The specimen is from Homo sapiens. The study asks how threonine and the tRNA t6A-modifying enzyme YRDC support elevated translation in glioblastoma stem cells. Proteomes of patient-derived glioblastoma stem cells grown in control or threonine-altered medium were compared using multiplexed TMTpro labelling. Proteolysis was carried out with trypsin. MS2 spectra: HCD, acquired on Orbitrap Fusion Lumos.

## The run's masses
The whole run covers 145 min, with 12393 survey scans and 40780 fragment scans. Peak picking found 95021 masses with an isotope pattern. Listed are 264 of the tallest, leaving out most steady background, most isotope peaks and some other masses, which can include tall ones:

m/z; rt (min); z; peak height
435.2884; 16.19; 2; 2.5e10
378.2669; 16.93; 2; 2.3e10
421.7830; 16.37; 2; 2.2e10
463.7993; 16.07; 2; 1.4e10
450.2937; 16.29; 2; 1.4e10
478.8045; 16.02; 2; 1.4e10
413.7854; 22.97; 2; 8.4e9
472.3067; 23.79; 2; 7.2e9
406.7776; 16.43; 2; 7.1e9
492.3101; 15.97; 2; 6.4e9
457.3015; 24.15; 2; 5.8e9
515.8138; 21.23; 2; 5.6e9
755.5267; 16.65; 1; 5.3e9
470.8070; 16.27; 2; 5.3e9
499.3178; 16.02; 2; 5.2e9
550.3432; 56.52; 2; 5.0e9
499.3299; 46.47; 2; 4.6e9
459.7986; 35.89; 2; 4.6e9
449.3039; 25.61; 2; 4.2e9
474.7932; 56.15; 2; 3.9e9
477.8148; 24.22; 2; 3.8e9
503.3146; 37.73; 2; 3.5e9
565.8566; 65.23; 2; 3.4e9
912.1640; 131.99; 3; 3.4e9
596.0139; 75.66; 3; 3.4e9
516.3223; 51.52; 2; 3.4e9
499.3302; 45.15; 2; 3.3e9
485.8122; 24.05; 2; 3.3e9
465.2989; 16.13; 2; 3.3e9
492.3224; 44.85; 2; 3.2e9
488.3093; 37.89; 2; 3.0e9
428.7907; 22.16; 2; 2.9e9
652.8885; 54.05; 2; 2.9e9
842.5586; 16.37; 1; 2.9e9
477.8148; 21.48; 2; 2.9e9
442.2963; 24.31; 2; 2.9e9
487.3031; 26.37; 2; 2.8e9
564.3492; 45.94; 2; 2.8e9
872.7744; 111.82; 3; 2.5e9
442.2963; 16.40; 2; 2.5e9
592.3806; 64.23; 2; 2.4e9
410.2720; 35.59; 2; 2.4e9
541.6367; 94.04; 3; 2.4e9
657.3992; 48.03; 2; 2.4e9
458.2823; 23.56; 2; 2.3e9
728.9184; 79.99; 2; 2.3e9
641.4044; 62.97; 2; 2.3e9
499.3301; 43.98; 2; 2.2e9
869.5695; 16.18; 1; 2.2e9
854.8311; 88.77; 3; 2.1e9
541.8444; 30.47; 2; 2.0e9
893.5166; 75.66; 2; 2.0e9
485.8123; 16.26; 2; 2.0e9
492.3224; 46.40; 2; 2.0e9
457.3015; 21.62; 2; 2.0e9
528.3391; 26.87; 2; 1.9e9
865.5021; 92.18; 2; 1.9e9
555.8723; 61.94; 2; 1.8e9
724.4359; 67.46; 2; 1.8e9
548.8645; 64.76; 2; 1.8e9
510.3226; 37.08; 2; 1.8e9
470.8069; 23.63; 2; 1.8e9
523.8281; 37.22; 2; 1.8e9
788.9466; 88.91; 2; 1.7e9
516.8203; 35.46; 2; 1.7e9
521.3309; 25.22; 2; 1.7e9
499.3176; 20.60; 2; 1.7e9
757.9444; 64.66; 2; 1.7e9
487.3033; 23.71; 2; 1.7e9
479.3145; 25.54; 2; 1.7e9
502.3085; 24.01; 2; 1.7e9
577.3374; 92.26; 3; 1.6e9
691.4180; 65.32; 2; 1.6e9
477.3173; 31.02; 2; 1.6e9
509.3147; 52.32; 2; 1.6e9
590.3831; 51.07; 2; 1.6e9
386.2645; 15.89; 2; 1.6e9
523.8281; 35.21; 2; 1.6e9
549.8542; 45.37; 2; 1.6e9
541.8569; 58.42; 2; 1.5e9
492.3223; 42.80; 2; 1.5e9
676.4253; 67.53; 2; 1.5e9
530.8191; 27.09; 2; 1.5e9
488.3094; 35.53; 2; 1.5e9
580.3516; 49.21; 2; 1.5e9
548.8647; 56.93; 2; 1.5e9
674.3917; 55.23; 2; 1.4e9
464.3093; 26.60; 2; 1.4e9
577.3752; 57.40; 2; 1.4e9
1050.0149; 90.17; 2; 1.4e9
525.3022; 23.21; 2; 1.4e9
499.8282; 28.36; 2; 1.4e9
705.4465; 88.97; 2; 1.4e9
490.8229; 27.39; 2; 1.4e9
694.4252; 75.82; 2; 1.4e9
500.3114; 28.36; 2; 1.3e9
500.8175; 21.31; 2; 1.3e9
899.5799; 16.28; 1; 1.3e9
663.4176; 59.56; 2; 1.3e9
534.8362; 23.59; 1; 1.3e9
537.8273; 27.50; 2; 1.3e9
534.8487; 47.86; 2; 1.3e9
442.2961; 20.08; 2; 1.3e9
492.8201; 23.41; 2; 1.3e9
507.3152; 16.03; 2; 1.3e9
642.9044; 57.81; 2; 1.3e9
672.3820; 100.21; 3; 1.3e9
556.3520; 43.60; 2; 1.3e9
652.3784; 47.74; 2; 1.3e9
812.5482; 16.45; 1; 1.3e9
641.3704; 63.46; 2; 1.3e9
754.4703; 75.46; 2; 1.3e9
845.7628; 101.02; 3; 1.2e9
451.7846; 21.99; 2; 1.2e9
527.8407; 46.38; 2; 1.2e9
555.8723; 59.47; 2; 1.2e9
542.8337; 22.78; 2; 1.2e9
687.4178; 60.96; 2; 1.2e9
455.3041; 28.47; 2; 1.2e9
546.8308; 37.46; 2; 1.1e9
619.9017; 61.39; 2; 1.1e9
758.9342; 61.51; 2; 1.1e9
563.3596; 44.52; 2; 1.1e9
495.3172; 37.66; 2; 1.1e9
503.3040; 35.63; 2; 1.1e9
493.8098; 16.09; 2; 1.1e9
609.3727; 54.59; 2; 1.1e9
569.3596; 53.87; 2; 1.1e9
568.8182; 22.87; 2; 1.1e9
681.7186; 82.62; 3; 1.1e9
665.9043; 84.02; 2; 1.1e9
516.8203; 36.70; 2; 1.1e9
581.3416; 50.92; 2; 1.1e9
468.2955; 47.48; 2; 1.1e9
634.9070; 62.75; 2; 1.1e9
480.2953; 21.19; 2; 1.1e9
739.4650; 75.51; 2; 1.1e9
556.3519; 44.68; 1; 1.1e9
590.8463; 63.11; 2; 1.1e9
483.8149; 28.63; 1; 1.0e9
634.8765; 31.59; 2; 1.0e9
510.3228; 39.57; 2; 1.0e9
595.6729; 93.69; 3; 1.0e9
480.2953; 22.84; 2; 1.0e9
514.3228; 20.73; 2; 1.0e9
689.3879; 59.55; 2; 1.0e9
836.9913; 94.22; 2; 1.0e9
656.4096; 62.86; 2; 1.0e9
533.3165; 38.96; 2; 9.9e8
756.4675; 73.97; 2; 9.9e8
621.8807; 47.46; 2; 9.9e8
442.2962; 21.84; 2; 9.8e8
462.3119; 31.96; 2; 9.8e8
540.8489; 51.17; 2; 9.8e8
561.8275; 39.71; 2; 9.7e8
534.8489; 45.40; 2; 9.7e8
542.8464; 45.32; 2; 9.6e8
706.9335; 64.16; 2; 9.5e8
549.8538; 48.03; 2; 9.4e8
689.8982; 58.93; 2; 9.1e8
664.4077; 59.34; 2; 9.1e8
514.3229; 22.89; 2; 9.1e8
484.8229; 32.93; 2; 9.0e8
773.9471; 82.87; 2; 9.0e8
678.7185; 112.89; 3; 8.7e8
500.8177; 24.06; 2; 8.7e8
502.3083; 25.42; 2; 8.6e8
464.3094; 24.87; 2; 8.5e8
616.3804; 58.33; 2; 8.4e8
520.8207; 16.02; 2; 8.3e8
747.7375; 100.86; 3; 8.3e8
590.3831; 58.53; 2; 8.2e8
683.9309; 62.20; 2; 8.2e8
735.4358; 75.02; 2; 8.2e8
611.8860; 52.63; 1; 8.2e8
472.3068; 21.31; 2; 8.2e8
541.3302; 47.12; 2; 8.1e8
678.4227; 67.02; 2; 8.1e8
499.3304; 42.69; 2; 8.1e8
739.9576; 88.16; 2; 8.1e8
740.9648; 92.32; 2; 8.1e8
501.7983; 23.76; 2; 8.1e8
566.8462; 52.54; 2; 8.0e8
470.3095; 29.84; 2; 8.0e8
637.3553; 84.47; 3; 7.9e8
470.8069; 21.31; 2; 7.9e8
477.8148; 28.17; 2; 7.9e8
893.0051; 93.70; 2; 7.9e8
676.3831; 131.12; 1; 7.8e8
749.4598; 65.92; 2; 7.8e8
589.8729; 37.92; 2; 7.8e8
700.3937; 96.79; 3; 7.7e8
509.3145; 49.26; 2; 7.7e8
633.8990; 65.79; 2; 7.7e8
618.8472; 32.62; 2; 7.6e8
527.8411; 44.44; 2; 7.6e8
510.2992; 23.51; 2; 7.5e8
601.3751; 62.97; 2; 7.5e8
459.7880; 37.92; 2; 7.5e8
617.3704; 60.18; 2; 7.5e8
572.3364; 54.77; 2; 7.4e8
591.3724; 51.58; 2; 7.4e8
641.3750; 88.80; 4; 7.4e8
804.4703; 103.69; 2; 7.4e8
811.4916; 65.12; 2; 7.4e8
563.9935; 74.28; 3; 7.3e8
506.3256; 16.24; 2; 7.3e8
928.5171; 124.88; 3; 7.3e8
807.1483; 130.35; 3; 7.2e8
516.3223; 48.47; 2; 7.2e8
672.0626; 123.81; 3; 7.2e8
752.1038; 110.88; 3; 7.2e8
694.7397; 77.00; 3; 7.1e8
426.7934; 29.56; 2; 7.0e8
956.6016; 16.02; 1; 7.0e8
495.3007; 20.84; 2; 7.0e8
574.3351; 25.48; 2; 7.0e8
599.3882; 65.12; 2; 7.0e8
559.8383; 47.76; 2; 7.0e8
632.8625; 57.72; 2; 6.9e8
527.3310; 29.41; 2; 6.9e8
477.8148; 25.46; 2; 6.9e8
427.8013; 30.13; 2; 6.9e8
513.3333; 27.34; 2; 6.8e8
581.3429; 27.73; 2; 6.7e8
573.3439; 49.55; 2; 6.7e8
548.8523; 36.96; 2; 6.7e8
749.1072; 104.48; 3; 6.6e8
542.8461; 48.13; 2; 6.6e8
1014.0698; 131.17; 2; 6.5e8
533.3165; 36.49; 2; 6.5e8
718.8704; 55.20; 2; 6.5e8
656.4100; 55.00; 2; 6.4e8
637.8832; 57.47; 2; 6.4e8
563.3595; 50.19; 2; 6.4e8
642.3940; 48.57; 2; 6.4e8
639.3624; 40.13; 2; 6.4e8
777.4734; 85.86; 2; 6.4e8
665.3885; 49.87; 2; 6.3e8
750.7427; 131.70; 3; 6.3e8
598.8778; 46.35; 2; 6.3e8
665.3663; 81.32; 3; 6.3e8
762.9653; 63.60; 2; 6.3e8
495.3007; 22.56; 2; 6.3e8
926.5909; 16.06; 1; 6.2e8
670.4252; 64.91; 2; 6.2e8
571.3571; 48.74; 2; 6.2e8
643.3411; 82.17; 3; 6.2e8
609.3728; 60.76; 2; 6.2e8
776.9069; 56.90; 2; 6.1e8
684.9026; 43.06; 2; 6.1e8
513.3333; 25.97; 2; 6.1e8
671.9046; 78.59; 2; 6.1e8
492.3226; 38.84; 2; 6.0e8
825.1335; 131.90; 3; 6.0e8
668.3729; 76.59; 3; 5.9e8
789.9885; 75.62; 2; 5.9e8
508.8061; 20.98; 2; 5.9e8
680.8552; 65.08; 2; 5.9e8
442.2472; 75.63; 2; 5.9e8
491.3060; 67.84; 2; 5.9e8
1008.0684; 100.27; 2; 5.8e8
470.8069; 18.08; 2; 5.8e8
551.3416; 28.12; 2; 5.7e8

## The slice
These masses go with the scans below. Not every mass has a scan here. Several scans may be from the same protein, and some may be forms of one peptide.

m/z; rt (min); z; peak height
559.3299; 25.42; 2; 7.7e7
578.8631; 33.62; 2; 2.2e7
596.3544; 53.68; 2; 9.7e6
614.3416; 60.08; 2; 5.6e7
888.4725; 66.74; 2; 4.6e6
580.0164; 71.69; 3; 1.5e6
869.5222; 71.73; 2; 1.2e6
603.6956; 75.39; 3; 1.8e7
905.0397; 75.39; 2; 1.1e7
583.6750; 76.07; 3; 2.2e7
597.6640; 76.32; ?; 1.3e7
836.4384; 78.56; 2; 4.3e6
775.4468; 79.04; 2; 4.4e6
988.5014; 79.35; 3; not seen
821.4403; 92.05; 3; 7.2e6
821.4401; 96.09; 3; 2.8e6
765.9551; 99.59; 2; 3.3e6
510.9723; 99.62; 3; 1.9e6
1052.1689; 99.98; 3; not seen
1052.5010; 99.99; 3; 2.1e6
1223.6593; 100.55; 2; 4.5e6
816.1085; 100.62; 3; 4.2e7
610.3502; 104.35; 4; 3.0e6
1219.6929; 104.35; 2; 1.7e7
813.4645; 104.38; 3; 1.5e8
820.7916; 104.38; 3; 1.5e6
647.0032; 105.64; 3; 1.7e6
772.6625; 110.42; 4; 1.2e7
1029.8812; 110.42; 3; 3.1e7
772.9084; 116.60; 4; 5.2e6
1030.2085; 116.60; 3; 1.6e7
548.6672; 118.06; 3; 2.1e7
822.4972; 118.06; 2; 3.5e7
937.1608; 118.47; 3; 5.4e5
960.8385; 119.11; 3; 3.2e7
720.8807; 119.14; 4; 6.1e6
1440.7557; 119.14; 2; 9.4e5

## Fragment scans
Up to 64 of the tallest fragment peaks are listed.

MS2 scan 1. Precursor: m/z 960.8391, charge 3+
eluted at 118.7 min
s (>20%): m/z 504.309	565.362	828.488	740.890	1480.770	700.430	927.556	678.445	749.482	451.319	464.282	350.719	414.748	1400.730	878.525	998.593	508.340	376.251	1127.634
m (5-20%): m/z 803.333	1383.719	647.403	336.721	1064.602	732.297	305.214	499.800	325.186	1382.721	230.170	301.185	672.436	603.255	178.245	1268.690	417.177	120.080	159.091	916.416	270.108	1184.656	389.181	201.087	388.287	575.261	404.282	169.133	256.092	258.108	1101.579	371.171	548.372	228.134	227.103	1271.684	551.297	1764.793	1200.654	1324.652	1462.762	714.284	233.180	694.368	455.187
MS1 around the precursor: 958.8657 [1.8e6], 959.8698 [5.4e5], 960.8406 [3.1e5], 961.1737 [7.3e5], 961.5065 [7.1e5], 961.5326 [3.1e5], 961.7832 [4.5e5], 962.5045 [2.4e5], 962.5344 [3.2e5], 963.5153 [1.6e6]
Putative peptide: (+304.21)-AQPVQVAEGSEPDGFWEALGGK(+304.21)
Confidence: confident
Could also be: none in contention
From: Gelsolin (GSN, P06396)
Identified fragments: 120.080 F immonium, 159.091 W immonium, 201.087 int AE, 227.103 int EP, 228.134 int VQ, 258.108 int AEG, 270.108 int PDG, 305.214 intact tag, 325.186 int QPV, 376.251 b1, 417.177 int PDGF, 451.319 y1, 504.309 b2, 508.340 y2, 565.362 y3, 603.255 int PDGFW, 672.436 a4, 678.445 y4, 700.430 b4, 732.297 int PDGFWE, 740.890 y11++, 749.482 y5, 828.488 b5, 878.525 y6, 927.556 b6, 998.593 b7, 1064.602 y7, 1127.634 b8, 1184.656 b9, 1268.690 y9, 1271.684 b10, 1382.721 b11-H2O, 1383.719 y10, 1400.730 b11, 1462.762 y11-H2O, 1480.770 y11

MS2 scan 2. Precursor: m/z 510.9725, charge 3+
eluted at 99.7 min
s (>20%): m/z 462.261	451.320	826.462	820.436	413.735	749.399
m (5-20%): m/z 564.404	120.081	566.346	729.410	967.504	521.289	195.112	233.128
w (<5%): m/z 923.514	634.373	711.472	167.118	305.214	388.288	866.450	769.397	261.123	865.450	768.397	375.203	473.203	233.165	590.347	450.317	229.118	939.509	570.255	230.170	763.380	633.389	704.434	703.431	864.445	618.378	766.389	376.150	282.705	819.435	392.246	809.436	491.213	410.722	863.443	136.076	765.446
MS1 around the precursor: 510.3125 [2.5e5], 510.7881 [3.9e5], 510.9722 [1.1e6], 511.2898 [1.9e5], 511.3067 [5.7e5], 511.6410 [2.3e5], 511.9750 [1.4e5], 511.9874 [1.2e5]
Putative peptide: (+304.21)-SELDAFLK(+304.21)
Confidence: confident
Could also be: none in contention
From: Proteasome activator complex subunit 1 (PSME1, Q06323)
Identified fragments: 120.081 F immonium, 282.705 y2++, 305.214 intact tag, 392.246 b1, 451.320 y1, 521.289 b2, 564.404 y2, 634.373 b3, 711.472 y3, 749.399 b4, 820.436 b5, 939.509 a6, 967.504 b6

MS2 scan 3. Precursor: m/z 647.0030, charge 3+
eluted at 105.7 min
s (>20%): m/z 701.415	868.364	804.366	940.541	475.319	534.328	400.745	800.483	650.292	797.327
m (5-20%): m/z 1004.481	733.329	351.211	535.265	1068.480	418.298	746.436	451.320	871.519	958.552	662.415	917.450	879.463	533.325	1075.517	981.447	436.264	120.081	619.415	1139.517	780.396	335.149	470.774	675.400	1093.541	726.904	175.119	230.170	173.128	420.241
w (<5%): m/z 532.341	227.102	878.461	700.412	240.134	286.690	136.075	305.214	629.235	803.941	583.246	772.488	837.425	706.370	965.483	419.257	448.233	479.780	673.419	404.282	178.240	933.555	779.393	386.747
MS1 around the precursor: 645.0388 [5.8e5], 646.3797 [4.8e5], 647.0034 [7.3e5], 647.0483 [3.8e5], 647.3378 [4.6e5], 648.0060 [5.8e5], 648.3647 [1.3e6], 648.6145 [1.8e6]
Putative peptide: (+304.21)-LGPEVASLAM(+15.99)DSLC(+57.02)R
Confidence: confident
Could also be: none in contention
From: Protoporphyrinogen oxidase (PPOX, P50336)
Identified fragments: 175.119 y1, 227.102 int PE, 305.214 intact tag, 335.149 y2, 418.298 b1, 448.233 y3, 475.319 b2, 535.265 y4, 650.292 y5, 673.419 a4, 701.415 b4, 733.329 y6-CH4SO, 772.488 a5, 797.327 y6, 800.483 b5, 804.366 y7-CH4SO, 868.364 y7, 871.519 b6, 917.450 y8-CH4SO, 940.541 b7-H2O, 958.552 b7, 981.447 y8, 1004.481 y9-CH4SO, 1068.480 y9, 1075.517 y10-CH4SO, 1139.517 y10

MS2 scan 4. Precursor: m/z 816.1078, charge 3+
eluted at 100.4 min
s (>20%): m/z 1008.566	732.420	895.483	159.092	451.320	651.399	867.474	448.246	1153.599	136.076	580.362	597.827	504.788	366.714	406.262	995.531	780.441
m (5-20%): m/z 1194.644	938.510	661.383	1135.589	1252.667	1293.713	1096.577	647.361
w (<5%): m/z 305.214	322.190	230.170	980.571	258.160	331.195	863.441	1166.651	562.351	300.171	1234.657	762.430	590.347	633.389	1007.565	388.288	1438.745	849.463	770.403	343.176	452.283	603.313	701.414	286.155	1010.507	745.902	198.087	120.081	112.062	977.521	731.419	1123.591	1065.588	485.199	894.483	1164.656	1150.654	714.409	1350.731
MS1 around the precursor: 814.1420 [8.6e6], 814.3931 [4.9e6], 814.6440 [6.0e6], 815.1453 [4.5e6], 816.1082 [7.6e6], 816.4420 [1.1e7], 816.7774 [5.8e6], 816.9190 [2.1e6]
Putative peptide: (+304.21)-TPSAAYLWVGTGASEAEK(+304.21)
Confidence: confident
Could also be: none in contention
From: Gelsolin (GSN, P06396)
Identified fragments: 136.076 Y immonium, 159.092 W immonium, 258.160 int WV-CO, 286.155 int WV, 300.171 int LW, 305.214 intact tag, 343.176 int WVG, 406.262 b1, 451.320 y1, 562.351 a3, 580.362 y2, 590.347 b3, 603.313 int PSAAYL, 633.389 y3-H2O, 651.399 y3, 661.383 b4, 714.409 b5-H2O, 732.420 b5, 762.430 y4-H2O, 780.441 y4, 849.463 y5-H2O, 867.474 y5, 895.483 b6, 938.510 y6, 977.521 y7-H2O, 980.571 a7, 995.531 y7, 1008.566 b7, 1096.577 y8, 1135.589 y9-H2O, 1153.599 y9, 1166.651 a8, 1194.644 b8, 1234.657 y10-H2O, 1252.667 y10, 1293.713 b9, 1350.731 b10, 1438.745 y11

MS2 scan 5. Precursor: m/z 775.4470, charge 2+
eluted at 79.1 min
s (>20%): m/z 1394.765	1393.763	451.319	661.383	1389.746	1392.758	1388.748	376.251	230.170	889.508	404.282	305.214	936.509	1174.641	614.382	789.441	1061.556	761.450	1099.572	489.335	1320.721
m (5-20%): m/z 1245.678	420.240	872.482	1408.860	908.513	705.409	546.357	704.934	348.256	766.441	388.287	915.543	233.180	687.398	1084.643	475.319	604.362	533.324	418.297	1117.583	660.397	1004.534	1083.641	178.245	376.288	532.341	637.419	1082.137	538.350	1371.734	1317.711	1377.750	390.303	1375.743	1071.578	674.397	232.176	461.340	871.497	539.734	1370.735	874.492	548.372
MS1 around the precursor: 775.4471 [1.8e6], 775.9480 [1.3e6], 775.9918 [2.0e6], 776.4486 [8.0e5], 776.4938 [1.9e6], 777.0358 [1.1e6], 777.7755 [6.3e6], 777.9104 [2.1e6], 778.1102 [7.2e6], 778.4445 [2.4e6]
Putative peptide: (+304.21)-ALGDQFYK(+304.21)
Confidence: confident
Could also be: none in contention
From: Zinc finger protein DPF3 (DPF3, Q92784)
Identified fragments: 305.214 intact tag, 348.256 a1, 376.251 b1, 451.319 y1, 461.340 a2, 489.335 b2, 546.357 b3, 614.382 y2, 661.383 b4, 761.450 y3, 766.441 precursor-H2O++, 789.441 b5, 871.497 y4-H2O, 872.482 y4-NH3, 889.508 y4, 908.513 a6, 936.509 b6, 1004.534 y5, 1061.556 y6, 1071.578 a7, 1099.572 b7, 1174.641 y7

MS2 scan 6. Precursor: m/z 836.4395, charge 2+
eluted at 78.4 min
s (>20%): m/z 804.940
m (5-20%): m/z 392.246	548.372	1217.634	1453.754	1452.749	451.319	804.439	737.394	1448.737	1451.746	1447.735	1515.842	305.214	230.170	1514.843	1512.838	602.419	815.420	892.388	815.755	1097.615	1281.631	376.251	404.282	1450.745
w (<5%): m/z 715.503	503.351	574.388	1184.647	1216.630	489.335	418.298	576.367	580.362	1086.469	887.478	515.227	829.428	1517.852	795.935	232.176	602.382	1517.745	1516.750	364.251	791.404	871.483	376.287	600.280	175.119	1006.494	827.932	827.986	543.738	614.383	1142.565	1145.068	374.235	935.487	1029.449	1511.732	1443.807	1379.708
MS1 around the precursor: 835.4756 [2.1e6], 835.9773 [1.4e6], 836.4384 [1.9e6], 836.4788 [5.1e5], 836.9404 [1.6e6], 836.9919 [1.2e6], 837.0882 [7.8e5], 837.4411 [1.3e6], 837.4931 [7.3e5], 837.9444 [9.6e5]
Putative peptide: (+304.21)-SPIM(+15.99)ADFSSQIR
Confidence: probable
Could also be: none in contention
From: Cullin-associated NEDD8-dissociated protein 2 (CAND2, O75155)
Identified fragments: 175.119 y1, 305.214 intact tag, 364.251 a1, 392.246 b1, 574.388 a3, 602.382 b3, 737.394 y6, 804.439 precursor-CH4SO++, 827.932 precursor-NH3++, 871.483 b6-CH4SO, 935.487 b6, 1006.494 y9-CH4SO, 1216.630 y11-CH4SO

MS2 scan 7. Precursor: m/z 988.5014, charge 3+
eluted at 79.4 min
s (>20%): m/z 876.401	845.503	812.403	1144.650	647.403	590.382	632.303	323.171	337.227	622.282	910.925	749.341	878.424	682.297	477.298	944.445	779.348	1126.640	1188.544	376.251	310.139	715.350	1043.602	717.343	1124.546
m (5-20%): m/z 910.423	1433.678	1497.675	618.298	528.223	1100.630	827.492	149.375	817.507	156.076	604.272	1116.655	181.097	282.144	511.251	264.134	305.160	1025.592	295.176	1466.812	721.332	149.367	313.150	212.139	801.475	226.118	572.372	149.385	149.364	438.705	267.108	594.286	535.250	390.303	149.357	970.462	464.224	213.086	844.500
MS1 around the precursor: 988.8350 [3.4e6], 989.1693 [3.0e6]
Putative peptide: (+304.21)-ATLGPTPTTPPQPPDPSQPPPGPM(+15.99)QH
Confidence: confident
Could also be: none in contention
From: E3 ubiquitin-protein ligase PPP1R11 (PPP1R11, O60927)
Identified fragments: 156.076 y1, 213.086 int PD, 226.118 int PQ, 267.108 y2-NH3, 310.139 int PPD, 313.150 int PSQ, 323.171 int PPQ, 376.251 b1, 438.705 y8++, 464.224 y4-CH4SO, 477.298 b2, 528.223 y4, 535.250 int PQPPD, 572.372 b3-H2O, 590.382 b3, 618.298 y6-CH4SO, 622.282 int PPDPSQ, 632.303 int PPQPPD, 647.403 b4, 682.297 y6, 715.350 y7-CH4SO, 717.343 y14-CH4SO++, 749.341 y14++, 779.348 y7, 812.403 y8-CH4SO, 817.507 a6, 827.492 b6-H2O, 845.503 b6, 876.401 y8, 878.424 y17-CH4SO++, 910.423 y17++, 910.925 y17++ iso1, 1025.592 b8-H2O, 1043.602 b8, 1116.655 a9, 1124.546 y11-CH4SO, 1126.640 b9-H2O, 1144.650 b9, 1188.544 y11, 1433.678 y14-CH4SO, 1466.812 b12, 1497.675 y14

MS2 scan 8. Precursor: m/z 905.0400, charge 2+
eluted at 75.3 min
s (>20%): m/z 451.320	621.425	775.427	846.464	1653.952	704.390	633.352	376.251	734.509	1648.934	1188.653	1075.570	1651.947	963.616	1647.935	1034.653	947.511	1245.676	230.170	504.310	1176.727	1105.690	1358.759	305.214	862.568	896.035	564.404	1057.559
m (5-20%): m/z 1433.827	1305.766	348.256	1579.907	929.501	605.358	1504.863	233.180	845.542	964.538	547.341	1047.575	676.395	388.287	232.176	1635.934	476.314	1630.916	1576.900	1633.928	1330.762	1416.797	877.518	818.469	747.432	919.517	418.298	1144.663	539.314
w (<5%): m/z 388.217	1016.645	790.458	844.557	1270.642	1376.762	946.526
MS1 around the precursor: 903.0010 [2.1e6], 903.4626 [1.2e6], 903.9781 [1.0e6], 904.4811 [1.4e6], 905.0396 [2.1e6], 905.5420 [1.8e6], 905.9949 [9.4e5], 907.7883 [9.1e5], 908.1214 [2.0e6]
Putative peptide: (+304.21)-AQEAAATQLGLK(+304.21)
Confidence: confident
Could also be: none in contention
From: Protoporphyrinogen oxidase (PPOX, P50336)
Identified fragments: 305.214 intact tag, 348.256 a1, 376.251 b1, 451.320 y1, 476.314 a2, 504.310 b2, 564.404 y2, 605.358 a3, 621.425 y3, 633.352 b3, 676.395 a4, 704.390 b4, 734.509 y4, 747.432 a5, 775.427 b5, 818.469 a6, 845.542 y5-NH3, 846.464 b6, 862.568 y5, 896.035 precursor-H2O++, 919.517 a7, 929.501 b7-H2O, 947.511 b7, 963.616 y6, 1016.645 y7-H2O, 1034.653 y7, 1047.575 a8, 1057.559 b8-H2O, 1075.570 b8, 1105.690 y8, 1176.727 y9, 1188.653 b9, 1245.676 b10, 1305.766 y10, 1330.762 a11, 1358.759 b11, 1416.797 y11-NH3, 1433.827 y11

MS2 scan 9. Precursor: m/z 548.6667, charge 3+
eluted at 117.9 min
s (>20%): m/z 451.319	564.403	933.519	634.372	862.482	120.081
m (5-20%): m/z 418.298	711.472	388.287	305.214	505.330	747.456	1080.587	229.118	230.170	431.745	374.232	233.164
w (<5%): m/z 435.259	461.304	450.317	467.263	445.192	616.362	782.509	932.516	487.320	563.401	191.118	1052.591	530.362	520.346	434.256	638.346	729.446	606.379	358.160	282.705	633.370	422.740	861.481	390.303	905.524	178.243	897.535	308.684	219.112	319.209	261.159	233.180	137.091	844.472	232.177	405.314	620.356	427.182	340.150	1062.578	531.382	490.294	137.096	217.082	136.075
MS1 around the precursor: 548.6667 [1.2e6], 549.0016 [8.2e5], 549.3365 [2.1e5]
Against scan 2, this peptide measures about 113.08 Da heavier. The peaks in common include that scan's y1, y2, y2++ and y3. Shifted by that mass: scan 2's b1 to 505.330 (b2 here), b2 to 634.372 (b3 here), b3 to 747.456 (b4 here), b4 to 862.482 (b5 here), b5 to 933.519 (b6 here).
Putative peptide: (+304.21)-ISELDAFLK(+304.21)
Confidence: confident
Could also be: none in contention
From: Proteasome activator complex subunit 1 (PSME1, Q06323)
Identified fragments: 120.081 F immonium, 191.118 int AF-CO, 217.082 int SE, 219.112 int AF, 229.118 int LD, 233.164 int FL-CO, 261.159 int FL, 282.705 y2++, 305.214 intact tag, 340.150 int ELD-H2O, 358.160 int ELD, 390.303 a1, 418.298 b1, 445.192 int SELD, 451.319 y1, 487.320 b2-H2O, 505.330 b2, 564.403 y2, 606.379 a3, 616.362 b3-H2O, 634.372 b3, 711.472 y3, 729.446 b4-H2O, 747.456 b4, 782.509 y4, 844.472 b5-H2O, 862.482 b5, 897.535 y5, 905.524 a6, 933.519 b6, 1052.591 a7, 1062.578 b7-H2O, 1080.587 b7

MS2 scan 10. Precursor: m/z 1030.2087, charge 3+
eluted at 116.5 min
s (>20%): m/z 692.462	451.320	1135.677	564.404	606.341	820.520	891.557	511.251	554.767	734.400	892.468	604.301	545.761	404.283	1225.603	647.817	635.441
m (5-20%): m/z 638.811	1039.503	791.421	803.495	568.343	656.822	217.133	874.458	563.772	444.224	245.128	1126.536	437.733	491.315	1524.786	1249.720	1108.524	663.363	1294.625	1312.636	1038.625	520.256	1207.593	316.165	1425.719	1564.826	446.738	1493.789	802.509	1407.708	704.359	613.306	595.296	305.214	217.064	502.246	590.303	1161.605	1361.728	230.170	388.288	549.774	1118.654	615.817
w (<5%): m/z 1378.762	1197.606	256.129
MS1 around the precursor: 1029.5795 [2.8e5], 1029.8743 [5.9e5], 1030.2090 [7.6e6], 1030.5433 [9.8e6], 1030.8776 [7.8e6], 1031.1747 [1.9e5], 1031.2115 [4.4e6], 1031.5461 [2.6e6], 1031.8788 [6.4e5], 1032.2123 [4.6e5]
Putative peptide: (+304.21)-VSN(+0.98)GAGTM(+15.99)SVSLVADENPFAQGALK(+304.21)
Confidence: confident
Could also be: none in contention
From: Gelsolin (GSN, P06396)
Identified fragments: 217.133 int PF-CO, 245.128 int PF, 305.214 intact tag, 316.165 int PFA, 404.283 b1, 444.224 int PFAQ, 451.320 y1, 491.315 b2, 564.404 y2, 568.343 y8++, 606.341 b3, 635.441 y3, 663.363 b4, 692.462 y4, 734.400 b5, 791.421 b6, 803.495 y5-NH3, 820.520 y5, 874.458 b7-H2O, 891.557 y6, 892.468 b7, 1038.625 y7, 1039.503 b8, 1108.524 b9-H2O, 1118.654 y8-NH3, 1126.536 b9, 1135.677 y8, 1161.605 b10-CH4SO, 1197.606 a10, 1207.593 b10-H2O, 1225.603 b10, 1249.720 y9, 1294.625 b11-H2O, 1312.636 b11, 1361.728 y10-NH3, 1378.762 y10, 1407.708 b12-H2O, 1425.719 b12, 1493.789 y11, 1524.786 b13, 1564.826 y12

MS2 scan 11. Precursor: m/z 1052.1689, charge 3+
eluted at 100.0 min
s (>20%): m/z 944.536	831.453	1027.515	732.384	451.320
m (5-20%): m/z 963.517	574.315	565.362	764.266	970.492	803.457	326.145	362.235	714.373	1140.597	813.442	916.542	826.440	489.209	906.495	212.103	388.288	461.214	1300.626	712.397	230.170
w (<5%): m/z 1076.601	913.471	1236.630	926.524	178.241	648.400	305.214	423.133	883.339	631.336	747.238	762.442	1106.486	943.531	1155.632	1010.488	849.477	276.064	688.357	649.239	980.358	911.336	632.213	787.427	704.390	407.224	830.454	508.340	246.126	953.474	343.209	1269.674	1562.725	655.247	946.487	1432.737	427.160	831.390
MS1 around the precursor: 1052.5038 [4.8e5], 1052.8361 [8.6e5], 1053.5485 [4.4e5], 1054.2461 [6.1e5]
Putative peptide: (+304.21)-GPDGTVIPNNYC(+57.02)DFC(+57.02)LGGSNM(+15.99)NK(+304.21)
Confidence: confident
Could also be: none in contention
From: Zinc finger protein DPF3 (DPF3, Q92784)
Identified fragments: 212.103 int PN, 276.064 int C(+57.02)D, 305.214 intact tag, 326.145 int PNN, 362.235 b1, 423.133 int C(+57.02)DF, 451.320 y1, 489.209 int PNNY, 565.362 y2, 574.315 b3, 631.336 b4, 648.400 y3-CH4SO, 649.239 int PNNYC(+57.02), 704.390 a5, 712.397 y3, 714.373 b5-H2O, 732.384 b5, 762.442 y4-CH4SO, 764.266 int PNNYC(+57.02)D, 803.457 a6, 813.442 b6-H2O, 826.440 y4, 831.453 b6, 849.477 y5-CH4SO, 906.495 y6-CH4SO, 913.471 y5, 916.542 a7, 926.524 b7-H2O, 944.536 b7, 953.474 y6-NH3, 963.517 y7-CH4SO, 970.492 y6, 1010.488 y7-NH3, 1027.515 y7, 1076.601 y8-CH4SO, 1140.597 y8, 1155.632 b9, 1236.630 y9-CH4SO, 1269.674 b10, 1300.626 y9, 1432.737 b11, 1562.725 y11

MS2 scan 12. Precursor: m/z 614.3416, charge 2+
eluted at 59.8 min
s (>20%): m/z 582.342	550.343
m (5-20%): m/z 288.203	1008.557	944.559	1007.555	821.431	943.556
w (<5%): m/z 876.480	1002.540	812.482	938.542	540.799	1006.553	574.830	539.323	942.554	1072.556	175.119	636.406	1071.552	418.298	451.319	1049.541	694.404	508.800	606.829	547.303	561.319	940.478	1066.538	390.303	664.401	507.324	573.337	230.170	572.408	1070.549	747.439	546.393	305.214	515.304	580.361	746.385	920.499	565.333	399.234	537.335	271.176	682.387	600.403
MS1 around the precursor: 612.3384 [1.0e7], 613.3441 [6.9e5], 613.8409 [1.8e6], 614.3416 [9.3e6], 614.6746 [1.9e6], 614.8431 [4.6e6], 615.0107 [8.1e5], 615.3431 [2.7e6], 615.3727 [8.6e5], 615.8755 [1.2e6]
Putative peptide: (+304.21)-LM(+15.99)VM(+15.99)EIR
Confidence: probable
Could also be: none in contention
From: Proteasome activator complex subunit 1 (PSME1, Q06323)
Identified fragments: 175.119 y1, 271.176 y2-NH3, 288.203 y2, 305.214 intact tag, 390.303 a1, 399.234 y3-H2O, 418.298 b1, 537.335 a2, 565.333 b2, 582.342 precursor-CH4SO++, 600.403 b3-CH4SO, 636.406 a3, 664.401 b3, 746.385 y6-CH4SO, 747.439 b4-CH4SO, 876.480 b5-CH4SO, 940.478 b5

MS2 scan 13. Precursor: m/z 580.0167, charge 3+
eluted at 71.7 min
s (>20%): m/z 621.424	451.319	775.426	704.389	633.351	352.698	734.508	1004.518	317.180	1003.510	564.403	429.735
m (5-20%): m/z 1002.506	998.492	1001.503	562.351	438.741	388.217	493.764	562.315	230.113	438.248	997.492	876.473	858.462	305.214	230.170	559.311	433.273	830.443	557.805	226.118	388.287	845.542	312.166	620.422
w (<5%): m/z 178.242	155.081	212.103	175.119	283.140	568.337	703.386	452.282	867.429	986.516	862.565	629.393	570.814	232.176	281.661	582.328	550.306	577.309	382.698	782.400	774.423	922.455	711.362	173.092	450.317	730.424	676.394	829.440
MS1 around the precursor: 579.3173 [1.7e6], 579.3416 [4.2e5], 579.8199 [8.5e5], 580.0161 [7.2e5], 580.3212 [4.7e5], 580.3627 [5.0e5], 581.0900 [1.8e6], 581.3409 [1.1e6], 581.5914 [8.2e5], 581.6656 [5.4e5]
Relative to scan 8, the neutral mass is about 71.04 Da lighter. Shared peaks include that scan's y1, y2, y3, y4 and y5. Shifted by that mass: that scan's b2 to 433.273 (b1 here), b3 to 562.315 (b2 here), b4 to 633.351 (b3 here), b5 to 704.389 (b4 here), b6 to 775.426 (b5 here).
Putative peptide: (+304.21)-QEAAATQLGLK(+304.21)
Confidence: confident
Could also be: none in contention
From: Protoporphyrinogen oxidase (PPOX, P50336)
Identified fragments: 155.081 int AT-H2O, 173.092 int AT, 212.103 int TQ-H2O, 230.113 int TQ, 305.214 intact tag, 433.273 b1, 451.319 y1, 562.315 b2, 564.403 y2, 621.424 y3, 633.351 b3, 676.394 a4, 704.389 b4, 734.508 y4, 775.426 b5, 845.542 y5-NH3, 858.462 b6-H2O, 862.565 y5, 876.473 b6, 986.516 b7-H2O

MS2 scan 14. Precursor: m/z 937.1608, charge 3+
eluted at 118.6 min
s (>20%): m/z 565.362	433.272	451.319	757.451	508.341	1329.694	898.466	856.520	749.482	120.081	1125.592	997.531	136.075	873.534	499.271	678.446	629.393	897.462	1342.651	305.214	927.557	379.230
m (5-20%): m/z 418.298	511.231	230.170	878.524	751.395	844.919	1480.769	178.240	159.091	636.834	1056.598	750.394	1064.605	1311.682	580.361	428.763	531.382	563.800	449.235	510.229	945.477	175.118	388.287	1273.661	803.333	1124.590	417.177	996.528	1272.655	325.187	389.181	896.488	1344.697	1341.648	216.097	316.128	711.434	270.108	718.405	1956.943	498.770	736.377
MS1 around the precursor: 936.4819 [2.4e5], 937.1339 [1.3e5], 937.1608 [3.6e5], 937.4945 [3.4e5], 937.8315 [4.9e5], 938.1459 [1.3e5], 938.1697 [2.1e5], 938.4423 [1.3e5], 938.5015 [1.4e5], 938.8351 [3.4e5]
Compared with scan 1, the neutral mass is about 71.03 Da lighter. Shared peaks include scan 1's y1, y2, y3, y4, y5, y6, y7 and y11. Shifted by that mass: that scan's b2 to 433.272 (b1 here), b4 to 629.393 (b3 here), b5 to 757.451 (b4 here), b6 to 856.520 (b5 here), b7 to 927.557 (b6 here).
Putative peptide: (+304.21)-QPVQVAEGSEPDGFWEALGGK(+304.21)
Confidence: confident
Could also be: none in contention
From: Gelsolin (GSN, P06396)
Identified fragments: 120.081 F immonium, 159.091 W immonium, 270.108 int PDG, 305.214 intact tag, 316.128 int WE, 325.187 int PVQ, 417.177 int PDGF, 433.272 b1, 451.319 y1, 508.341 y2, 565.362 y3, 629.393 b3, 678.446 y4, 749.482 y5, 757.451 b4, 856.520 b5, 878.524 y6, 927.557 b6, 1056.598 b7, 1064.605 y7, 1311.682 b10-H2O, 1329.694 b10, 1480.769 y11

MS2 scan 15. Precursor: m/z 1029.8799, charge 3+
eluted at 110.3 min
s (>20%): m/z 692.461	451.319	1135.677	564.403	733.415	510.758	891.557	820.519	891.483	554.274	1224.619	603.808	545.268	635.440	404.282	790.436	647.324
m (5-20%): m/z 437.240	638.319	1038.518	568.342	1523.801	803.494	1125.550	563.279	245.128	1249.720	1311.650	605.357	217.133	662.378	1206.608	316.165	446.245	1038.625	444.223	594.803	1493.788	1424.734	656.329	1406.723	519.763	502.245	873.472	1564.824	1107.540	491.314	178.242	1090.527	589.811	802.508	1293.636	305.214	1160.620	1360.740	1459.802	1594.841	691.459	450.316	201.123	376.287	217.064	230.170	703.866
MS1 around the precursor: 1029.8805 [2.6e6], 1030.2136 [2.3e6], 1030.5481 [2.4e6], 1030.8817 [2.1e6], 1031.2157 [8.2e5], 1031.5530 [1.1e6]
Relative to scan 10, the neutral mass is about 0.99 Da lighter. The peaks in common include that scan's y5, y6, y7, y8, y8++, y9, y11 and y12. Moved by the same mass: that scan's b3 to 605.357, b4 to 662.378, b5 to 733.415, b6 to 790.436, b7 to 891.483.
Putative peptide: (+304.21)-VSNGAGTM(+15.99)SVSLVADENPFAQGALK(+304.21)
Confidence: confident
Could also be: none in contention
From: Gelsolin (GSN, P06396)
Identified fragments: 201.123 int SL, 217.133 int PF-CO, 245.128 int PF, 305.214 intact tag, 316.165 int PFA, 376.287 a1, 404.282 b1, 444.223 int PFAQ, 451.319 y1, 491.314 b2, 564.403 y2, 568.342 y8++, 605.357 b3, 635.440 y3, 662.378 b4, 692.461 y4, 733.415 b5, 790.436 b6, 803.494 y5-NH3, 820.519 y5, 873.472 b7-H2O, 891.483 b7, 891.557 y6, 1038.518 b8, 1038.625 y7, 1107.540 b9-H2O, 1125.550 b9, 1135.677 y8, 1160.620 b10-CH4SO, 1206.608 b10-H2O, 1224.619 b10, 1249.720 y9, 1293.636 b11-H2O, 1311.650 b11, 1360.740 y10-H2O, 1406.723 b12-H2O, 1424.734 b12, 1459.802 b13-CH4SO, 1493.788 y11, 1523.801 b13, 1564.824 y12, 1594.841 b14

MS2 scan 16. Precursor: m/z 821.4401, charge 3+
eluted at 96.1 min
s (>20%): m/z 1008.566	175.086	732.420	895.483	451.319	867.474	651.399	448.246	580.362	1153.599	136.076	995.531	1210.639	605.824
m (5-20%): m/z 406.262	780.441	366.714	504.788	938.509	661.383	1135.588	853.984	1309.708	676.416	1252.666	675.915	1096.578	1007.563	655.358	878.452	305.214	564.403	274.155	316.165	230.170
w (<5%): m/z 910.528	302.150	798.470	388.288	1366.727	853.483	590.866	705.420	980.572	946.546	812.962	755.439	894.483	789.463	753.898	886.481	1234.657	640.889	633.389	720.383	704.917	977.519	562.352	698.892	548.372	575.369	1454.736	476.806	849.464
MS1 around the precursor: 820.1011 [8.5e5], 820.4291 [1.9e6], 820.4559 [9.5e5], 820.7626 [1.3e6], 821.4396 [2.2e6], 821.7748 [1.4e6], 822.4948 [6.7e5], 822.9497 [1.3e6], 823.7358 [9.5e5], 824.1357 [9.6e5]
Against scan 4, this peptide measures about 16.00 Da heavier. Recurring here: that scan's y3, y4, y5, y6, y7, y8, y9 and y10. Shifted by that mass: scan 4's b8 to 1210.639, b9 to 1309.708, b10 to 1366.727, y11 to 1454.736.
Putative peptide: (+304.21)-TPSAAYLW(+15.99)VGTGASEAEK(+304.21)
Confidence: probable
Could also be: none in contention
From: Gelsolin (GSN, P06396)
Identified fragments: 136.076 Y immonium, 274.155 int W(+15.99)V-CO, 302.150 int W(+15.99)V, 305.214 intact tag, 316.165 int LW(+15.99), 406.262 b1, 451.319 y1, 562.352 a3, 580.362 y2, 633.389 y3-H2O, 651.399 y3, 661.383 b4, 732.420 b5, 780.441 y4, 849.464 y5-H2O, 867.474 y5, 895.483 b6, 938.509 y6, 977.519 y7-H2O, 980.572 a7, 995.531 y7, 1008.566 b7, 1096.578 y8, 1135.588 y9-H2O, 1153.599 y9, 1210.639 b8, 1234.657 y10-H2O, 1252.666 y10, 1309.708 b9, 1366.727 b10, 1454.736 y11

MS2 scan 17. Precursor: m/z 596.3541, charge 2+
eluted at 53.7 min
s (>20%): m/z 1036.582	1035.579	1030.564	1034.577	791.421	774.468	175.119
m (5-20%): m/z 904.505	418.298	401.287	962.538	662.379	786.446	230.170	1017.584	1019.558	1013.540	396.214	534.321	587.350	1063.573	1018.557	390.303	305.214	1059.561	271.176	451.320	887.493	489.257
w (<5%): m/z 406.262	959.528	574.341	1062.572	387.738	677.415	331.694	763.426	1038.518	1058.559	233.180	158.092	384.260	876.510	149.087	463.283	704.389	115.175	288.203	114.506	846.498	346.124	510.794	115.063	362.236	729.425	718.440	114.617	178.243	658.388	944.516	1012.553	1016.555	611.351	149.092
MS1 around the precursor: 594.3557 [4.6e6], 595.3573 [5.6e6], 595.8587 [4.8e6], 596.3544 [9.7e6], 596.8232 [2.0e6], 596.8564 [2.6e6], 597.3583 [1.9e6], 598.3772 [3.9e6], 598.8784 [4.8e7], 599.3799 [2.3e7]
Putative peptide: (+304.21)-TGAQELLR
Confidence: confident
Could also be: none in contention
From: Gelsolin (GSN, P06396)
Identified fragments: 158.092 y1-NH3, 175.119 y1, 271.176 y2-NH3, 288.203 y2, 305.214 intact tag, 384.260 y3-NH3, 401.287 y3, 406.262 b1, 463.283 b2, 534.321 b3, 587.350 precursor-H2O++, 658.388 y5, 662.379 b4, 729.425 y6, 763.426 a5, 786.446 y7, 791.421 b5, 876.510 a6, 904.505 b6, 1017.584 b7

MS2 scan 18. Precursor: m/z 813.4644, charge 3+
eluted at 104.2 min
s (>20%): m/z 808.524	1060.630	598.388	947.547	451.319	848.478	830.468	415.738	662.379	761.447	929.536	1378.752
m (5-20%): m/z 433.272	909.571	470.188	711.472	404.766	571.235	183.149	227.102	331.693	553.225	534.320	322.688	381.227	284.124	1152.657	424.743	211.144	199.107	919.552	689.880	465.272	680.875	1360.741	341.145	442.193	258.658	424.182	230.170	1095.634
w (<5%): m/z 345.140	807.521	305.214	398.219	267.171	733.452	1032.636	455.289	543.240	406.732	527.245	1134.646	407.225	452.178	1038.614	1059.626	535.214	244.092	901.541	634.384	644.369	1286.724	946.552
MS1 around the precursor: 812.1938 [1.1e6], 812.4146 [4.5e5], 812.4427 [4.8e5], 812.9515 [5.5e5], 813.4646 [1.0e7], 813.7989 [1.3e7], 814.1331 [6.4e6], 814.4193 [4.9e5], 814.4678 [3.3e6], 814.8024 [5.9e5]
Putative peptide: (+304.21)-QTQVSVLPEGGETPLFK(+304.21)
Confidence: confident
Could also be: none in contention
From: Gelsolin (GSN, P06396)
Identified fragments: 183.149 int LP-CO, 199.107 int TP, 211.144 int LP, 227.102 int PE, 244.092 int EGG, 284.124 int PEG, 305.214 intact tag, 341.145 int PEGG, 345.140 int GGET, 404.766 y4++, 433.272 b1, 451.319 y1, 455.289 y5++, 470.188 int PEGGE, 534.320 b2, 571.235 int PEGGET, 598.388 y2, 634.384 a3, 644.369 b3-H2O, 662.379 b3, 680.875 y10-H2O++, 689.880 y10++, 711.472 y3, 733.452 a4, 761.447 b4, 808.524 y4, 830.468 b5-H2O, 848.478 b5, 909.571 y5, 919.552 a6, 929.536 b6-H2O, 947.547 b6, 1032.636 a7, 1038.614 y6, 1060.630 b7, 1095.634 y7, 1134.646 y8-H2O, 1152.657 y8, 1286.724 b9, 1360.741 y10-H2O, 1378.752 y10

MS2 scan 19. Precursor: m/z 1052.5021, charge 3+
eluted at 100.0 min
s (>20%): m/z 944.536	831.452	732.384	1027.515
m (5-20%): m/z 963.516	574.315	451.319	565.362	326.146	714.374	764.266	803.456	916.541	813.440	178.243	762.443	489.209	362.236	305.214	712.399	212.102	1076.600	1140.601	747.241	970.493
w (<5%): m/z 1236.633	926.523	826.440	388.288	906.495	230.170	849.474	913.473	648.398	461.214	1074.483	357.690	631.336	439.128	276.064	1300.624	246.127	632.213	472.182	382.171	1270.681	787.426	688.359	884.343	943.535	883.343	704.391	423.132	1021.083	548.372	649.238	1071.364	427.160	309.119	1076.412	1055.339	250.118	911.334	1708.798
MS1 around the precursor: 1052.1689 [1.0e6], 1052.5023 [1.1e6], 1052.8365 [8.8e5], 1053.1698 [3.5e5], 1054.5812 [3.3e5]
Putative peptide: (+304.21)-GPDGTVIPNNYC(+57.02)DFC(+57.02)LGGSNM(+15.99)NK(+304.21) at M+1
Confidence: confident
Could also be: none in contention
From: Zinc finger protein DPF3 (DPF3, Q92784)
Identified fragments: 212.102 int PN, 276.064 int C(+57.02)D, 305.214 intact tag, 326.146 int PNN, 362.236 b1, 423.132 int C(+57.02)DF, 439.128 int YC(+57.02)D, 451.319 y1, 489.209 int PNNY, 565.362 y2, 574.315 b3, 631.336 b4, 648.398 y3-CH4SO, 649.238 int PNNYC(+57.02), 704.391 a5, 712.399 y3, 714.374 b5-H2O, 732.384 b5, 762.443 y4-CH4SO, 764.266 int PNNYC(+57.02)D, 803.456 a6, 813.440 b6-H2O, 826.440 y4, 831.452 b6, 849.474 y5-CH4SO, 906.495 y6-CH4SO, 913.473 y5, 916.541 a7, 926.523 b7-H2O, 944.536 b7, 963.516 y7-CH4SO, 970.493 y6, 1027.515 y7, 1076.600 y8-CH4SO, 1140.601 y8, 1236.633 y9-CH4SO, 1300.624 y9

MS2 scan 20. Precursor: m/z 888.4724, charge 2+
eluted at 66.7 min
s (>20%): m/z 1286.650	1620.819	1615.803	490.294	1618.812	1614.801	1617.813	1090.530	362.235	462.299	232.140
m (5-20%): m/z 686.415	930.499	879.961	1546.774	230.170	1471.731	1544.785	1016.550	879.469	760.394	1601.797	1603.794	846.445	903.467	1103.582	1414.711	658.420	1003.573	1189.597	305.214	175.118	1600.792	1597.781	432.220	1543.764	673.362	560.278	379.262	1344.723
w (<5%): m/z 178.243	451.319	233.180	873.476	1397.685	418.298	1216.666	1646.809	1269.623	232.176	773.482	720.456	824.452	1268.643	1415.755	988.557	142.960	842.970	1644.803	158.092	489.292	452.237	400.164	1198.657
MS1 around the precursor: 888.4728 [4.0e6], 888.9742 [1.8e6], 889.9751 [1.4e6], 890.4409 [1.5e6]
Putative peptide: (+304.21)-GQPVC(+57.02)GLSLQAEGR
Confidence: confident
Could also be: none in contention
From: Protoporphyrinogen oxidase (PPOX, P50336)
Identified fragments: 158.092 y1-NH3, 175.118 y1, 232.140 y2, 305.214 intact tag, 362.235 b1, 432.220 y4, 462.299 a2, 490.294 b2, 560.278 y5, 658.420 a4, 673.362 y6, 686.415 b4, 760.394 y7, 846.445 b5, 873.476 y8, 879.469 precursor-H2O++, 879.961 precursor-NH3++, 903.467 b6, 930.499 y9, 988.557 a7, 1016.550 b7, 1090.530 y10, 1103.582 b8, 1189.597 y11, 1198.657 b9-H2O, 1216.666 b9, 1268.643 y12-H2O, 1269.623 y12-NH3, 1286.650 y12, 1344.723 b10, 1397.685 y13-NH3, 1414.711 y13, 1415.755 b11

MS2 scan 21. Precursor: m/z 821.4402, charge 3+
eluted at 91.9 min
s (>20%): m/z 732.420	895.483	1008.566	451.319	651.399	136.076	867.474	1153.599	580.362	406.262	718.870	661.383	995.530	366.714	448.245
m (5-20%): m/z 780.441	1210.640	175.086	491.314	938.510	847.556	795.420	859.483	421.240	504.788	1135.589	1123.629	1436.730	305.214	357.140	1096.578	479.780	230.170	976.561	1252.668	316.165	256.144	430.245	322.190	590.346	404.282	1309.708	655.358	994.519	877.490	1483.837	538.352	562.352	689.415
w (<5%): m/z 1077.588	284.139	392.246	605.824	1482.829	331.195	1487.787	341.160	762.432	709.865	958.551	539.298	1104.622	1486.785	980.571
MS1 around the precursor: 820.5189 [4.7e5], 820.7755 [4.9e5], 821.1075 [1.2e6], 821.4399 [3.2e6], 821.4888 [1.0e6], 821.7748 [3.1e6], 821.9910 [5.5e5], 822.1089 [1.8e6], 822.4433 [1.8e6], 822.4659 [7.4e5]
The same precursor as scan 16, but 4 min earlier. Recurring here: scan 16's y3, y4, y5, y6, y7, y8, y9 and y10.
Putative peptide: (+304.21)-TPSAAYLW(+15.99)VGTGASEAEK(+304.21)
Confidence: probable
Could also be: none in contention
From: Gelsolin (GSN, P06396)
Identified fragments: 136.076 Y immonium, 305.214 intact tag, 316.165 int LW(+15.99), 406.262 b1, 451.319 y1, 562.352 a3, 580.362 y2, 590.346 b3, 651.399 y3, 661.383 b4, 718.870 y11-H2O++, 732.420 b5, 762.432 y4-H2O, 780.441 y4, 867.474 y5, 895.483 b6, 938.510 y6, 980.571 a7, 995.530 y7, 1008.566 b7, 1096.578 y8, 1135.589 y9-H2O, 1153.599 y9, 1210.640 b8, 1252.668 y10, 1309.708 b9, 1436.730 y11-H2O

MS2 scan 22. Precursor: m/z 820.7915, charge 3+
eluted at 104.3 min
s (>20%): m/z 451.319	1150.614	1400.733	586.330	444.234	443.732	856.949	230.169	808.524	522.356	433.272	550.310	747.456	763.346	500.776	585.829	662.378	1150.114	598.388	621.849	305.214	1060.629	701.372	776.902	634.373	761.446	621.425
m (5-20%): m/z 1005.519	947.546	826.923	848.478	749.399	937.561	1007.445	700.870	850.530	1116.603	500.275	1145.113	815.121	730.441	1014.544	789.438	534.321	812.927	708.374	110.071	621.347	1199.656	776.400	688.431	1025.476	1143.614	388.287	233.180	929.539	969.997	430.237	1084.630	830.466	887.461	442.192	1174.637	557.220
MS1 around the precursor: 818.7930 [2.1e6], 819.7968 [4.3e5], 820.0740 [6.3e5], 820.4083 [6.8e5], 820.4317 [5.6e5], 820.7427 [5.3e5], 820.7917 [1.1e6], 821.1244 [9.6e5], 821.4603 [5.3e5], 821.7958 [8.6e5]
Relative to scan 18, the neutral mass is about 21.98 Da heavier. Recurring here: scan 18's b3, b4, b5, b6, b7, y1, y2 and y4. Shifted by that mass, divided by the ion's charge: that scan's y8 to 1174.637, y10 to 1400.733, y10++ to 700.870.
Putative peptide: (+304.21)-QTQVSVLPEGGETPLFK(+304.21) with a sodium ion in place of a proton (+21.982 Da); the site is not settled
Confidence: probable
Could also be: none in contention
From: Gelsolin (GSN, P06396)
Identified fragments: 305.214 intact tag, 433.272 b1, 451.319 y1, 534.321 b2, 550.310 y7-H2O++, 598.388 y2, 662.378 b3, 700.870 y10++, 701.372 y10++ iso1, 761.446 b4, 808.524 y4, 815.121 precursor-NH3+++, 830.466 b5-H2O, 848.478 b5, 929.539 b6-H2O, 947.546 b6, 1014.544 y16++, 1060.629 b7, 1174.637 y8, 1400.733 y10

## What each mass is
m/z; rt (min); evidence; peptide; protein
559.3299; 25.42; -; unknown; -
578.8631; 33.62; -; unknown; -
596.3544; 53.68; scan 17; (+304.21)-TGAQELLR; GSN
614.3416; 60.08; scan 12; (+304.21)-LM(+15.99)VM(+15.99)EIR; PSME1
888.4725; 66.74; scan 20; (+304.21)-GQPVC(+57.02)GLSLQAEGR; PPOX
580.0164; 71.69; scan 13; (+304.21)-QEAAATQLGLK(+304.21); PPOX
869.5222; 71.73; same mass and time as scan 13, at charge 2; (+304.21)-QEAAATQLGLK(+304.21); PPOX
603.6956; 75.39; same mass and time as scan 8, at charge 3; (+304.21)-AQEAAATQLGLK(+304.21); PPOX
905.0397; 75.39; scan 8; (+304.21)-AQEAAATQLGLK(+304.21); PPOX
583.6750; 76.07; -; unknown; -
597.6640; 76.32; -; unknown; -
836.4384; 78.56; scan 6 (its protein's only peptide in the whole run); (+304.21)-SPIM(+15.99)ADFSSQIR; CAND2 (rests on one peptide)
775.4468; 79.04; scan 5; (+304.21)-ALGDQFYK(+304.21); DPF3
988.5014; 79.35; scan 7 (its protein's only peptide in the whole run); (+304.21)-ATLGPTPTTPPQPPDPSQPPPGPM(+15.99)QH; PPP1R11 (rests on one peptide)
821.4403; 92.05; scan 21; (+304.21)-TPSAAYLW(+15.99)VGTGASEAEK(+304.21); GSN
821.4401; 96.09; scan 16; (+304.21)-TPSAAYLW(+15.99)VGTGASEAEK(+304.21); GSN
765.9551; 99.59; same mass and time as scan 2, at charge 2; (+304.21)-SELDAFLK(+304.21); PSME1
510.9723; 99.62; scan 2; (+304.21)-SELDAFLK(+304.21); PSME1
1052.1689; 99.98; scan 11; (+304.21)-GPDGTVIPNNYC(+57.02)DFC(+57.02)LGGSNM(+15.99)NK(+304.21); DPF3
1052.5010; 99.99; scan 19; (+304.21)-GPDGTVIPNNYC(+57.02)DFC(+57.02)LGGSNM(+15.99)NK(+304.21) at M+1; DPF3
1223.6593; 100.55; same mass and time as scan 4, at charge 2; (+304.21)-TPSAAYLWVGTGASEAEK(+304.21); GSN
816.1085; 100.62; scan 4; (+304.21)-TPSAAYLWVGTGASEAEK(+304.21); GSN
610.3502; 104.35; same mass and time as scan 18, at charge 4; (+304.21)-QTQVSVLPEGGETPLFK(+304.21); GSN
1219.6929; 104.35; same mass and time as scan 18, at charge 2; (+304.21)-QTQVSVLPEGGETPLFK(+304.21); GSN
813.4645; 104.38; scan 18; (+304.21)-QTQVSVLPEGGETPLFK(+304.21); GSN
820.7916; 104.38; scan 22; (+304.21)-QTQVSVLPEGGETPLFK(+304.21) and a sodium ion in place of a proton (+21.982 Da), position not fixed by the fragments; GSN
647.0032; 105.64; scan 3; (+304.21)-LGPEVASLAM(+15.99)DSLC(+57.02)R; PPOX
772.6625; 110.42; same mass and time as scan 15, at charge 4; (+304.21)-VSNGAGTM(+15.99)SVSLVADENPFAQGALK(+304.21); GSN
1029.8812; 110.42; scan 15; (+304.21)-VSNGAGTM(+15.99)SVSLVADENPFAQGALK(+304.21); GSN
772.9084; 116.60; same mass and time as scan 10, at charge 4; (+304.21)-VSN(+0.98)GAGTM(+15.99)SVSLVADENPFAQGALK(+304.21); GSN
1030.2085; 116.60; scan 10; (+304.21)-VSN(+0.98)GAGTM(+15.99)SVSLVADENPFAQGALK(+304.21); GSN
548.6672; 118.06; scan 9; (+304.21)-ISELDAFLK(+304.21); PSME1
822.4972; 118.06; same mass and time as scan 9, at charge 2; (+304.21)-ISELDAFLK(+304.21); PSME1
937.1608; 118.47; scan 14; (+304.21)-QPVQVAEGSEPDGFWEALGGK(+304.21); GSN
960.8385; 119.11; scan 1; (+304.21)-AQPVQVAEGSEPDGFWEALGGK(+304.21); GSN
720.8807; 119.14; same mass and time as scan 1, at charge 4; (+304.21)-AQPVQVAEGSEPDGFWEALGGK(+304.21); GSN
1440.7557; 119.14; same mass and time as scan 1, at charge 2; (+304.21)-AQPVQVAEGSEPDGFWEALGGK(+304.21); GSN

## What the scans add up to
- Scans 1, 4, 10, 14, 15, 16, 17, 18, 21 and 22: 6 peptides of Gelsolin (GSN, P06396). These scans cover residues 303-327, 374-390, 598-623 and 627-648 of its 782 residues.
- Scans 2, 9 and 12: 3 peptides of Proteasome activator complex subunit 1 (PSME1, Q06323). These scans cover residues 37-45 and 214-220 of its 249 residues.
- Scans 3, 8, 13 and 20: 4 peptides of Protoporphyrinogen oxidase (PPOX, P50336). These scans cover residues 154-168, 254-267 and 393-404 of its 477 residues.
- Scans 5, 11 and 19: 2 peptides of Zinc finger protein DPF3 (DPF3, Q92784). These scans cover residues 11-18 and 251-273 of its 378 residues.